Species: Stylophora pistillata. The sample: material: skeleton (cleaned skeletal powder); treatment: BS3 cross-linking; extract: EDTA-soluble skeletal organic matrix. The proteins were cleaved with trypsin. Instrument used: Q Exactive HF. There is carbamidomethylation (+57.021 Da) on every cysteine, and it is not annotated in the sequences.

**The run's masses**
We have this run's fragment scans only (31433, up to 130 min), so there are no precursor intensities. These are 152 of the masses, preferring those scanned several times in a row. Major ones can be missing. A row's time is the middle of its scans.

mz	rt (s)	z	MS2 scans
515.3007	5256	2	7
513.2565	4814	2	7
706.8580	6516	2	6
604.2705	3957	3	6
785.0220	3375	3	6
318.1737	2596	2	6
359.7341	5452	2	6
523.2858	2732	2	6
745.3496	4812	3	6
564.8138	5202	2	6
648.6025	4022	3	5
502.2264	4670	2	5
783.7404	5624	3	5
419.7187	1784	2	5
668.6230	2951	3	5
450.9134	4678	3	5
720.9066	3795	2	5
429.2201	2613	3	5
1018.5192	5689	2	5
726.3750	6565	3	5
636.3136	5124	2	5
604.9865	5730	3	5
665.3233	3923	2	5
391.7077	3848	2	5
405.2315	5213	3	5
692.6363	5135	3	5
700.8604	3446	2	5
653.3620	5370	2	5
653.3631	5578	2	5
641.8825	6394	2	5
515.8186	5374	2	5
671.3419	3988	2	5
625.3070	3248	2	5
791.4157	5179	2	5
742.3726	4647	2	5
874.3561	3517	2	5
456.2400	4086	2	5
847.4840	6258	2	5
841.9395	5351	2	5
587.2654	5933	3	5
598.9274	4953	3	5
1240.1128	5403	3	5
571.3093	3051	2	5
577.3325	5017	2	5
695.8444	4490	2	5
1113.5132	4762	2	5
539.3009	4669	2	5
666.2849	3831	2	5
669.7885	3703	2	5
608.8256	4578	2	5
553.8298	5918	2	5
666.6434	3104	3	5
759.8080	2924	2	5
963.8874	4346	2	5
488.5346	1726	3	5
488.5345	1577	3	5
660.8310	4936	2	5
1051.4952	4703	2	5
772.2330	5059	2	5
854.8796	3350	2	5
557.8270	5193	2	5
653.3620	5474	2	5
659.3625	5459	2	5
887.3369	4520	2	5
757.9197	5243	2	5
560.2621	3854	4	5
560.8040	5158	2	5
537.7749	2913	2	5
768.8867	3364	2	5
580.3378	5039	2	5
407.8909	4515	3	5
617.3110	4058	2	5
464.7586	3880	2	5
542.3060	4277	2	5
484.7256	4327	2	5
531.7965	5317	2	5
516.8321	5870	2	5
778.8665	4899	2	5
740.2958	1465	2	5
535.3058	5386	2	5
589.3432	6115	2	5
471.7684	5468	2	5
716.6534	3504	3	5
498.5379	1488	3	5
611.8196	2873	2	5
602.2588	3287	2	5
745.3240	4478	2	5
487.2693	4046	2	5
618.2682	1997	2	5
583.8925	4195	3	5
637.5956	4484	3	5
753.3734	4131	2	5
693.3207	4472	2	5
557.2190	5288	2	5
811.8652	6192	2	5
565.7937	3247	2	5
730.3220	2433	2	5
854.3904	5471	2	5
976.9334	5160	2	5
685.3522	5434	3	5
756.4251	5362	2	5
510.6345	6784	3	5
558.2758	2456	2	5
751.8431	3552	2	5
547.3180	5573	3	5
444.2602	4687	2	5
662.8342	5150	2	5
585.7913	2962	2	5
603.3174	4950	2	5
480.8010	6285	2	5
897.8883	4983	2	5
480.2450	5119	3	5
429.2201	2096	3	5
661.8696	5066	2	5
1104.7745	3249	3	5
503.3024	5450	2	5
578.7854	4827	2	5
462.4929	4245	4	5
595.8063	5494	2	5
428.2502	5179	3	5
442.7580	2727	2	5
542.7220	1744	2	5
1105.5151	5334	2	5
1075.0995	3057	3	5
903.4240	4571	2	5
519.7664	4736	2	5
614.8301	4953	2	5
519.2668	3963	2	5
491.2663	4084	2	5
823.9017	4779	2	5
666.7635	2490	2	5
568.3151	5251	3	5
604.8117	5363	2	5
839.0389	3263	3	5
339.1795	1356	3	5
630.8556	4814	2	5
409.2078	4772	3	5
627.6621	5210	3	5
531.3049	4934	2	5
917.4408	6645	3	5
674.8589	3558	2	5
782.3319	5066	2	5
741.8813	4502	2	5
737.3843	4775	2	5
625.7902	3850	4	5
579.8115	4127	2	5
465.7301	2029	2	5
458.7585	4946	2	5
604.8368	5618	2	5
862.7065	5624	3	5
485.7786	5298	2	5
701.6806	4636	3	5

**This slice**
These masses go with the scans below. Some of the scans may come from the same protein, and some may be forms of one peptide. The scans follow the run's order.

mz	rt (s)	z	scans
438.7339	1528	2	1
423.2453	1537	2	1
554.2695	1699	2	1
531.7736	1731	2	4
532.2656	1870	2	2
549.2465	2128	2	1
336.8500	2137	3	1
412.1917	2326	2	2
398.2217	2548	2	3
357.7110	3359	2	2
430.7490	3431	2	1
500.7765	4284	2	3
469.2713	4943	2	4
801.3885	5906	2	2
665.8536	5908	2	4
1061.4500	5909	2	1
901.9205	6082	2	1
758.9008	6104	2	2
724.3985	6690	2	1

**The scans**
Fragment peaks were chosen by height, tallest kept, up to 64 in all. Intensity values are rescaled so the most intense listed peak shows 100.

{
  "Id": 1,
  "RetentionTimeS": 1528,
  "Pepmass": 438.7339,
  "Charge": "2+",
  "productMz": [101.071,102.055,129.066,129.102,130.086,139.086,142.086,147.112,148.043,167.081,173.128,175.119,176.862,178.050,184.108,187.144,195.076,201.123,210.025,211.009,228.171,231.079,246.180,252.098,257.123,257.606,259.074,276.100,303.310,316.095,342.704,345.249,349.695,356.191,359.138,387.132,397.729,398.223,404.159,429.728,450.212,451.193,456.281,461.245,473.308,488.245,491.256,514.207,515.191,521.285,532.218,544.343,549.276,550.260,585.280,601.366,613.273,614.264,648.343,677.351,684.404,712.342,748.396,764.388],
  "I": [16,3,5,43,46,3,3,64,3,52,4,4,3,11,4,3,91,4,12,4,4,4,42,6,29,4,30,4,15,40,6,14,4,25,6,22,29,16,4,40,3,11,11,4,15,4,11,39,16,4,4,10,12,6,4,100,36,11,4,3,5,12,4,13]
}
Fragment matches:
y1: 147.11
y2: 246.18
y3: 345.25
y4: 473.31
y5: 544.34
y6: 601.37
y7: 748.40
b2: 276.10
b4: 404.16
b5: 532.22
y1-H2O: 129.10
y1-NH3: 130.09
y2-H2O: 228.17
y4-NH3: 456.28
y7-CH4SO: 684.40
b2-NH3: 259.07
b3-NH3: 316.10
b4-NH3: 387.13
b5-H2O: 514.21
b5-NH3: 515.19
b6-H2O: 613.27
b6-NH3: 614.26
b7-H2O: 712.34
a1: 101.07
precursor-H2O++: 429.73
GA internal: 129.07
GAQ internal: 257.12
GAQV internal: 356.19
Match: QM[+15.9949]GAQVVK
Probability correct: 99%
Lower-ranked matches: none
Protein: Otoancorin (Otoa, A0A2B4SUC9)

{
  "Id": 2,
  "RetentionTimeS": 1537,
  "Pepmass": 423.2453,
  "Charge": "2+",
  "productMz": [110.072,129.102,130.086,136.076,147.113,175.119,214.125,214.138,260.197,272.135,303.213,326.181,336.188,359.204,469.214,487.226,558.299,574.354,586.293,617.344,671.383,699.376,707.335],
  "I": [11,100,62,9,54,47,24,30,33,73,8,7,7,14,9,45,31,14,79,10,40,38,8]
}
Fragment matches:
y1: 147.11
y2: 260.20
y5: 574.35
b2: 272.14
b4: 487.23
b5: 586.29
b6: 699.38
y1-H2O: 129.10
y1-NH3: 130.09
y6-H2O++: 336.19
b4-H2O: 469.21
a5: 558.30
a6: 671.38
Match: RN[+0.9840]QSVLK
Probability correct: 98%
Lower-ranked matches: none
Protein: Polycystic kidney disease protein 1-like 1 (PKD1L1, A0A2B4SPA5)

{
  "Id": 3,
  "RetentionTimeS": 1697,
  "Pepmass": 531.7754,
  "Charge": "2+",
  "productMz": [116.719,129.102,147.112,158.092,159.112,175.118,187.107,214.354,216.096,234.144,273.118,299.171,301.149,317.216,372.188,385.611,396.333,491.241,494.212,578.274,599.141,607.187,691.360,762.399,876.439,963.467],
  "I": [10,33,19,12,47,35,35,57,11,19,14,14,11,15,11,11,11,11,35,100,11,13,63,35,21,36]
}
Fragment matches:
y1: 147.11
y2: 234.14
y4: 491.24
y5: 578.27
y6: 691.36
y7: 762.40
y8: 876.44
y9: 963.47
b2: 187.11
b3: 301.15
b4: 372.19
y1-H2O: 129.10
a2: 159.11
SQ internal: 216.10
SNA internal: 273.12
NAI internal: 299.17
Match: VSNAISQESK
Probability correct: 99%
Lower-ranked matches: none
Protein: Polycystic kidney disease protein 1-like 1 (PKD1L1, A0A2B4SPA5)

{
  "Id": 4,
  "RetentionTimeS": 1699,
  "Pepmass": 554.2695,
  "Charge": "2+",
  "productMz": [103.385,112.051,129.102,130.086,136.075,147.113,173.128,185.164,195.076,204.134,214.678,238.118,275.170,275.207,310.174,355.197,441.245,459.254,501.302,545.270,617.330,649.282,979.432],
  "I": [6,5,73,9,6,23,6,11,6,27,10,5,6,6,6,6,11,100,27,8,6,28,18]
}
Fragment matches:
y1: 147.11
y2: 204.13
y3: 275.17
y5: 459.25
y9: 979.43
b5: 649.28
y1-H2O: 129.10
y1-NH3: 130.09
y5-H2O: 441.25
Match: KFEEDPSAGK
Probability correct: 99%
Lower-ranked matches: none
Protein: Otoancorin (Otoa, A0A2B4SUC9)

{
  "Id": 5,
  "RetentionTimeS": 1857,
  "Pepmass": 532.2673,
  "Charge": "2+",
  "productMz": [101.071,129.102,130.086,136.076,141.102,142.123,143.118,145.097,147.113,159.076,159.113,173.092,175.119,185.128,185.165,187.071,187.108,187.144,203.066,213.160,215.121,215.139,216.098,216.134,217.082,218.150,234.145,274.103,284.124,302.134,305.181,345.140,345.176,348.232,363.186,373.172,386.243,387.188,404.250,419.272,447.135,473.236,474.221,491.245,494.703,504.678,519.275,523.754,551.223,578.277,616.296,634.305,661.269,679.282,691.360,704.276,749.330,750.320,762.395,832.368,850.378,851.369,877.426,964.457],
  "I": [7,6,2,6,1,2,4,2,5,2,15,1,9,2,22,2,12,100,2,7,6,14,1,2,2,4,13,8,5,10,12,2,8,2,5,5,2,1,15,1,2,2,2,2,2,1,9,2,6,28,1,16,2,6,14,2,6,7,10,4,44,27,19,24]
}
Compared with scan 3, this peptide measures about 0.98 Da heavier. Recurring here: scan 3's b2, y1, y2, y4, y5, y6 and y7. Shifted by that mass: scan 3's b3 to 302.13, b4 to 373.17, y8 to 877.43, y9 to 964.46.
Fragment matches:
y1: 147.11
y2: 234.15
y3: 363.19
y4: 491.25
y5: 578.28
y6: 691.36
y7: 762.40
y8: 877.43
y9: 964.46
b2: 187.11
b3: 302.13
b4: 373.17
y1-H2O: 129.10
y1-NH3: 130.09
y2-H2O: 216.13
y3-H2O: 345.18
y4-H2O: 473.24
y4-NH3: 474.22
b3-H2O: 284.12
a2: 159.11
precursor-NH3++: 523.75
SN[+0.9840]A internal: 274.10
SQE internal: 345.14
SN[+0.9840]AI internal: 387.19
immonium Q: 101.07
Match: VSN[+0.9840]AISQESK
Probability correct: 99%
Lower-ranked matches: none
Protein: Polycystic kidney disease protein 1-like 1 (PKD1L1, A0A2B4SPA5)

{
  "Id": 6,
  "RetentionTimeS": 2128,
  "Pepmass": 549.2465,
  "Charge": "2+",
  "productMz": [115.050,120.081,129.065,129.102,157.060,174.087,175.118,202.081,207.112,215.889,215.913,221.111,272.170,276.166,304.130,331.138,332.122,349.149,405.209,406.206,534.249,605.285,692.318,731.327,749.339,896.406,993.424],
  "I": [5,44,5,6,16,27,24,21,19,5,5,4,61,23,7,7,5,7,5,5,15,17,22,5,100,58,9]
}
Fragment matches:
y1: 175.12
y2: 276.17
y3: 405.21
y4: 534.25
y5: 605.29
y6: 692.32
y7: 749.34
y8: 896.41
b2: 202.08
b3: 349.15
y7-H2O: 731.33
b3-H2O: 331.14
b3-NH3: 332.12
a2: 174.09
immonium F: 120.08
Match: NSFGSAEETR
Probability correct: 99%
Lower-ranked matches: none
Protein: Hemicentin-1 (HMCN1, A0A2B4R4A6)

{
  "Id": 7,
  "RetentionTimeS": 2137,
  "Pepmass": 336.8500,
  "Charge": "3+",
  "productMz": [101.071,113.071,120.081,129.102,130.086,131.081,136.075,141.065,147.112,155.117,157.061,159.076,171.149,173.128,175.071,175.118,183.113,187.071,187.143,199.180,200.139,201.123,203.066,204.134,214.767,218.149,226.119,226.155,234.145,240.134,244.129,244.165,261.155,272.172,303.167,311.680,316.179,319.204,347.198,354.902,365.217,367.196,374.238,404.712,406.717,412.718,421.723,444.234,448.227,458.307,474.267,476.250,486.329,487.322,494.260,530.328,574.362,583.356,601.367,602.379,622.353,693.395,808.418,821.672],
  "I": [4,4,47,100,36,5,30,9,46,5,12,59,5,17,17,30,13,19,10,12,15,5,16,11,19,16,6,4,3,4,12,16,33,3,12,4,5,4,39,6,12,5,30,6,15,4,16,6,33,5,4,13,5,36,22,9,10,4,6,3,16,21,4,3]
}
Fragment matches:
y1: 147.11
y2: 218.15
y3: 365.22
y3++: 183.11
y4: 494.26
y5: 622.35
y5++: 311.68
y6: 693.40
y6++: 347.20
y7: 808.42
y7++: 404.71
y8++: 448.23
b2: 201.12
y1-H2O: 129.10
y1-NH3: 130.09
y2-H2O: 200.14
y4-H2O: 476.25
y5-NH3++: 303.17
a2: 173.13
immonium F: 120.08
Match: LSDAKEFAK
Probability correct: 99%
Lower-ranked matches: none
Protein: Otoancorin (Otoa, A0A2B4SUC9)

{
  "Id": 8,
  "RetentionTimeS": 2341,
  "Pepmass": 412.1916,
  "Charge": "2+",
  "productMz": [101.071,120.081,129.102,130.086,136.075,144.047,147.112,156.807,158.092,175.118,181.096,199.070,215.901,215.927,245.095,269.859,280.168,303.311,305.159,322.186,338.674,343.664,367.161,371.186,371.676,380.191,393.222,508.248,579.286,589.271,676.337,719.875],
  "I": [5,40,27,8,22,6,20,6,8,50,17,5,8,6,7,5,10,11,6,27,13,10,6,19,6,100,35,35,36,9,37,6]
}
Fragment matches:
y1: 175.12
y2: 322.19
y3: 393.22
y4: 508.25
y5: 579.29
y6: 676.34
y6++: 338.67
b2: 245.10
y1-NH3: 158.09
y2-NH3: 305.16
b2-CH4SO: 181.10
b4-CH4SO: 367.16
precursor-CH4SO++: 380.19
immonium F: 120.08
Match: M[+15.9949]PAN[+0.9840]AFR
Probability correct: 99%
Lower-ranked matches: none
Protein: Otoancorin (Otoa, A0A2B4SUC9)

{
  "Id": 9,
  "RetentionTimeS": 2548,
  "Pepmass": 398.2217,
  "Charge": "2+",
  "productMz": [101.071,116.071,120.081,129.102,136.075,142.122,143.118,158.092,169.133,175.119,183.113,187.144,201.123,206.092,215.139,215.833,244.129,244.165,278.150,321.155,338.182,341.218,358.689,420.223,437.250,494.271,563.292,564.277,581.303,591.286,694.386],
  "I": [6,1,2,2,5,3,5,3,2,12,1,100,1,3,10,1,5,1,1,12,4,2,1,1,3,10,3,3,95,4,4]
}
Fragment matches:
y1: 175.12
y2: 338.18
y3: 437.25
y4: 494.27
y5: 581.30
y6: 694.39
b2: 215.14
y1-NH3: 158.09
y2-NH3: 321.16
y3-NH3: 420.22
y5-H2O: 563.29
y5-NH3: 564.28
a2: 187.14
LS-H2O internal: 183.11
LS internal: 201.12
SGV internal: 244.13
immonium Y: 136.08
Match: TLSGVYR
Probability correct: 99%
Lower-ranked matches: none
Protein: Deleted in malignant brain tumors 1 protein (Dmbt1, A0A2B4SUF2)

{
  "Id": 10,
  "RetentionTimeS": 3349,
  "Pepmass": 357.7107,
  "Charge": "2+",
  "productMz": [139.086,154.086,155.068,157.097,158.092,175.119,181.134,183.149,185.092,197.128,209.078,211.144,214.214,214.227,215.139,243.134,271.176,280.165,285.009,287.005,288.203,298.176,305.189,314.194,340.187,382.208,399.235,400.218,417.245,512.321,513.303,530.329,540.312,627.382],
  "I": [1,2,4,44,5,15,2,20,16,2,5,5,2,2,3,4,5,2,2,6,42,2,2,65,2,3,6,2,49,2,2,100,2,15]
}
Fragment matches: no assignments
Match: not identified

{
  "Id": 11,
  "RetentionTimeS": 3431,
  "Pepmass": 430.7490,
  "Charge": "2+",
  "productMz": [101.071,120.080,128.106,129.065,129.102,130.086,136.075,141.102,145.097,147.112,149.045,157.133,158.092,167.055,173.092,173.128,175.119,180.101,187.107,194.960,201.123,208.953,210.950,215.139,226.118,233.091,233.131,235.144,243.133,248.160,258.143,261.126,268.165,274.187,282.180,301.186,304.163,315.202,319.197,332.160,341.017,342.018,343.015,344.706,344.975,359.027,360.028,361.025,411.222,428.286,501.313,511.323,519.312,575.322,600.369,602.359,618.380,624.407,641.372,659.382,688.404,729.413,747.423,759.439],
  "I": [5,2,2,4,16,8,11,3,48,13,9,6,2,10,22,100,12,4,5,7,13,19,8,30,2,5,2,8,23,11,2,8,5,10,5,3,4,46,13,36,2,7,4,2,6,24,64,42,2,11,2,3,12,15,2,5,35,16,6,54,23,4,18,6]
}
Fragment matches:
y1: 147.11
y3: 315.20
y4: 428.29
y5: 575.32
y6: 688.40
y6++: 344.71
y7: 759.44
b2: 173.09
y1-H2O: 129.10
y1-NH3: 130.09
y2-NH3: 201.12
y5-CH4SO: 511.32
y6-CH4SO: 624.41
b3-H2O: 268.17
a2: 145.10
IPA internal: 282.18
Match: TALM[+15.9949]IPAK
Probability correct: 99%
Lower-ranked matches: none
Protein: Otoancorin (Otoa, A0A2B4SUC9)

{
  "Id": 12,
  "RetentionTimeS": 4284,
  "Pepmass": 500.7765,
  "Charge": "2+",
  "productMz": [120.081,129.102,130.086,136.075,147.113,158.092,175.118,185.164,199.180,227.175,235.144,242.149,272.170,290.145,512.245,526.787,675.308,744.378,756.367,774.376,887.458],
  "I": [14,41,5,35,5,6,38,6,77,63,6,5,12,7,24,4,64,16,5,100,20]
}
Fragment matches:
y1: 175.12
y4: 512.25
y5: 675.31
y6: 774.38
y7: 887.46
b2: 227.18
y1-NH3: 158.09
y6-H2O: 756.37
a2: 199.18
immonium Y: 136.08
Match: ILVYSSYR
Probability correct: 99%
Lower-ranked matches: none
Protein: Polycystic kidney disease protein 1-like 1 (PKD1L1, A0A2B4SPA5)

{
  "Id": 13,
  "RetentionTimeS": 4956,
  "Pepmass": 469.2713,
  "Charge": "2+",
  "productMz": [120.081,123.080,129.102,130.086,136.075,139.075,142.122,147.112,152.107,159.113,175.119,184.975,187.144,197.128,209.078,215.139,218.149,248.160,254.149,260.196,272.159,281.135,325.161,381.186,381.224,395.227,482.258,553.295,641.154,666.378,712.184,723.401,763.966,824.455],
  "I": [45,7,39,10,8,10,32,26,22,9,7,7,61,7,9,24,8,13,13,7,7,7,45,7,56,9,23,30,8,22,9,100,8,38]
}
Fragment matches:
y1: 147.11
y2: 248.16
y3: 395.23
y4: 482.26
y5: 553.30
y6: 666.38
y7: 723.40
y8: 824.46
b2: 215.14
b3: 272.16
y1-H2O: 129.10
y1-NH3: 130.09
b2-H2O: 197.13
b3-H2O: 254.15
a2: 187.14
immonium F: 120.08
Match: LTGLASFTK
Probability correct: 99%
Lower-ranked matches: none
Protein: Polycystic kidney disease protein 1-like 1 (PKD1L1, A0A2B4SPA5)

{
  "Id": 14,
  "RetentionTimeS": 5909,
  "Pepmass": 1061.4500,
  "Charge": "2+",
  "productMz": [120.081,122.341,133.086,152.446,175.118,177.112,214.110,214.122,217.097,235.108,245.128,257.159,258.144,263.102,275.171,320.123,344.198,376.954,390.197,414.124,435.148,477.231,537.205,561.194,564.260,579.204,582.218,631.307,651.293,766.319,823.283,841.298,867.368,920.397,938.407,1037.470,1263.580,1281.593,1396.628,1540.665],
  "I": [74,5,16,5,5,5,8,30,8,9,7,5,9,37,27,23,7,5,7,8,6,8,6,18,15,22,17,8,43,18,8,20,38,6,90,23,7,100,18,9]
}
Fragment matches:
y2: 275.17
y3: 390.20
y4: 477.23
y5: 564.26
y6: 651.29
y7: 766.32
y8: 867.37
y9: 938.41
y10: 1037.47
y12: 1281.59
y13: 1396.63
y15: 1540.67
b2: 263.10
b5: 582.22
b8: 841.30
y2-H2O: 257.16
y2-NH3: 258.14
y9-H2O: 920.40
y12-H2O: 1263.58
b8-H2O: 823.28
a2: 235.11
PF internal: 245.13
DFG internal: 320.12
PFV internal: 344.20
DFGD internal: 435.15
PFVATD internal: 631.31
immonium F: 120.08
Match: FDFGDGSDPFVATDSSSDQK
Probability correct: 99%
Lower-ranked matches: none
Protein: Polycystic kidney disease protein 1-like 1 (PKD1L1, A0A2B4SPA5)

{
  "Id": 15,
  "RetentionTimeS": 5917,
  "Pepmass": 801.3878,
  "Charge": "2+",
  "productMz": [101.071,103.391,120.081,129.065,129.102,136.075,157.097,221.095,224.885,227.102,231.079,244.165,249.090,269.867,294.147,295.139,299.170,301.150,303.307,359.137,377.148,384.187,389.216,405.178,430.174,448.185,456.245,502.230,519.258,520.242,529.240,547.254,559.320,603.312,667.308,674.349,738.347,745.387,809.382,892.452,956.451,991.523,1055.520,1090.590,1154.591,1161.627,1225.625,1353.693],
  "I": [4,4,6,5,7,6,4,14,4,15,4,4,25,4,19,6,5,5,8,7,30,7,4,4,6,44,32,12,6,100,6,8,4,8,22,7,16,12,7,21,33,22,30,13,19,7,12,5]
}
Fragment matches:
y2: 294.15
y4: 520.24
y5: 667.31
y6: 738.35
y7: 809.38
y8: 956.45
y9: 1055.52
y10: 1154.59
y11: 1225.63
y12: 1353.69
b2: 249.09
b3: 377.15
b4: 448.19
b5: 547.25
y1-H2O: 129.10
y3-H2O: 405.18
y4-CH4SO: 456.25
y4-H2O: 502.23
y5-CH4SO: 603.31
y6-CH4SO: 674.35
y7-CH4SO: 745.39
y8-CH4SO: 892.45
y9-CH4SO: 991.52
y9-H2O++: 519.26
y10-CH4SO: 1090.59
y11-CH4SO: 1161.63
b2-H2O: 231.08
b3-H2O: 359.14
b4-CH4SO: 384.19
b4-H2O: 430.17
b5-H2O: 529.24
a2: 221.10
PE internal: 227.10
QAV internal: 299.17
TQA internal: 301.15
VFAA internal: 389.22
immonium Q: 101.07
immonium F: 120.08
Match: M[+15.9949]TQAVVFAAFPEM[+15.9949]K
Probability correct: 99%
Lower-ranked matches: none
Protein: Otoancorin (Otoa, A0A2B4SUC9)

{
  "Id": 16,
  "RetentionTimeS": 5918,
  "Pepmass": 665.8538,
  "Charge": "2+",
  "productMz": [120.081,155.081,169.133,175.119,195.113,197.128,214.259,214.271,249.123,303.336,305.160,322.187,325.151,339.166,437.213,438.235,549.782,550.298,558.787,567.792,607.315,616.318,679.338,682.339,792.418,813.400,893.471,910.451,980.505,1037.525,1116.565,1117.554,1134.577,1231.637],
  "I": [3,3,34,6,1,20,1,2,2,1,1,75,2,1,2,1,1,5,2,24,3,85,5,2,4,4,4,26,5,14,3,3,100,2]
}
Fragment matches:
y1: 175.12
y2: 322.19
y3: 437.21
y4: 550.30
y5: 679.34
y6: 792.42
y7: 893.47
y8: 980.51
y9: 1037.53
y10: 1134.58
y10++: 567.79
y11: 1231.64
y11++: 616.32
b2: 197.13
b5: 438.24
y2-NH3: 305.16
y10-H2O: 1116.57
y10-NH3: 1117.55
y10-H2O++: 558.79
y11-H2O++: 607.32
a2: 169.13
PG internal: 155.08
PP internal: 195.11
PPGS internal: 339.17
immonium F: 120.08
Match: VPPGSTLELDFR
Probability correct: 99%
Lower-ranked matches: none
Protein: Deleted in malignant brain tumors 1 protein (Dmbt1, A0A2B4SUF2)

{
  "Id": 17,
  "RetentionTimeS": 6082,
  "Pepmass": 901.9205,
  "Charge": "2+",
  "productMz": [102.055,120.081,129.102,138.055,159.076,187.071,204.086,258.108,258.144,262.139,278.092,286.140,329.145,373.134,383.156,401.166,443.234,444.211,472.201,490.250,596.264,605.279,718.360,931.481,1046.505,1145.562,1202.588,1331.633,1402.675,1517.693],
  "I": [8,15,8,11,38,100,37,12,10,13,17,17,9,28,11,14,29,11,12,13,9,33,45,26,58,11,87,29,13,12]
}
Fragment matches:
y2: 262.14
y4: 490.25
y5: 605.28
y6: 718.36
y8: 931.48
y9: 1046.51
y10: 1145.56
y11: 1202.59
y12: 1331.63
y13: 1402.68
y14: 1517.69
b2: 187.07
b3: 286.14
b4: 401.17
b5: 472.20
y1-H2O: 129.10
b4-H2O: 383.16
a2: 159.08
a3: 258.14
a5: 444.21
AEG internal: 258.11
VDN internal: 329.15
DAEG internal: 373.13
immonium E: 102.06
Match: GEVDAEGVDNVIN[+0.9840]N[+0.9840]LDK
Probability correct: 99%
Lower-ranked matches: none
Protein: Otoancorin (Otoa, A0A2B4SUC9)

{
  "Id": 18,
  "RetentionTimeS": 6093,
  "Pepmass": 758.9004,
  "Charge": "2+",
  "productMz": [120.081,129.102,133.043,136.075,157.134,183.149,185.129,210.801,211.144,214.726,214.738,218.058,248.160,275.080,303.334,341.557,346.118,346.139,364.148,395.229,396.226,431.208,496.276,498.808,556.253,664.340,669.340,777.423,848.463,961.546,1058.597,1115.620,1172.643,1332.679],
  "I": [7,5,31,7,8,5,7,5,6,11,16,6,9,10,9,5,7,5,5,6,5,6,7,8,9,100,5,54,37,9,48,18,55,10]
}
Fragment matches:
y6: 664.34
y7: 777.42
y8: 848.46
y9: 961.55
y10: 1058.60
y11: 1115.62
y12: 1172.64
y13: 1332.68
b2: 185.13
b6: 556.25
b7: 669.34
a2: 157.13
PL-CO internal: 183.15
PL internal: 211.14
CG internal: 218.06
CGG internal: 275.08
immonium F: 120.08
immonium C(cam): 133.04
Match: ALCGGPLALPSGTFR
Probability correct: 99%
Lower-ranked matches: none
Protein: Deleted in malignant brain tumors 1 protein (Dmbt1, A0A2B4SUF2)

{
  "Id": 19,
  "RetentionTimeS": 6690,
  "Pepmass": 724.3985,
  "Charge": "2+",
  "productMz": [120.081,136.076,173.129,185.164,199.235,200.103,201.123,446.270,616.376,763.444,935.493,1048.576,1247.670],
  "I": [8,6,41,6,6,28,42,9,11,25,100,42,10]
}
Fragment matches:
y4: 446.27
y6: 616.38
y7: 763.44
y9: 935.49
y10: 1048.58
y12: 1247.67
b2: 201.12
a2: 173.13
AQ internal: 200.10
immonium F: 120.08
Match: SIAQLGDFAVALSR
Probability correct: 90%
Lower-ranked matches: none
Protein: Otoancorin (Otoa, A0A2B4SUC9)

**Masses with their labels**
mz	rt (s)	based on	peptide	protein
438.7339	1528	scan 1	QM[+15.9949]GAQVVK	Otoa
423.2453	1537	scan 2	RN[+0.9840]QSVLK	PKD1L1
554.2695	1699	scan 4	KFEEDPSAGK	Otoa
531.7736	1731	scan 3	VSNAISQESK	PKD1L1
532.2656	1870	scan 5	VSN[+0.9840]AISQESK	PKD1L1
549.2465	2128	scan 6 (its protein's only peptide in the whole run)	NSFGSAEETR	HMCN1 (rests on one peptide)
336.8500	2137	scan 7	LSDAKEFAK	Otoa
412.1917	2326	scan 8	M[+15.9949]PAN[+0.9840]AFR	Otoa
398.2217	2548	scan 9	TLSGVYR	Dmbt1
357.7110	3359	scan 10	no label	-
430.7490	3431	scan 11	TALM[+15.9949]IPAK	Otoa
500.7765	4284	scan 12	ILVYSSYR	PKD1L1
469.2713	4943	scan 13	LTGLASFTK	PKD1L1
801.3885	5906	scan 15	M[+15.9949]TQAVVFAAFPEM[+15.9949]K	Otoa
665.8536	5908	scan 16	VPPGSTLELDFR	Dmbt1
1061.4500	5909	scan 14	FDFGDGSDPFVATDSSSDQK	PKD1L1
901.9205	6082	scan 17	GEVDAEGVDNVIN[+0.9840]N[+0.9840]LDK	Otoa
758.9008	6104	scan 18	ALCGGPLALPSGTFR	Dmbt1
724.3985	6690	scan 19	SIAQLGDFAVALSR	Otoa

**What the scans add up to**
- Scans 1, 4, 7, 8, 11, 15, 17 and 19: 8 peptides of Otoancorin (Otoa, A0A2B4SUC9). These scans cover residues 105-113, 250-257, 412-419, 474-487, 503-543 and 991-997 of its 1163 residues.
- Scans 2, 3, 5, 12, 13 and 14: 5 peptides of Polycystic kidney disease protein 1-like 1 (PKD1L1, A0A2B4SPA5). These scans cover residues 287-306, 331-340, 706-714, 790-796 and 1163-1170 of its 3230 residues.
- Scans 9, 16 and 18: 3 peptides of Deleted in malignant brain tumors 1 protein (Dmbt1, A0A2B4SUF2). These scans cover residues 326-340, 360-371 and 393-399 of its 517 residues.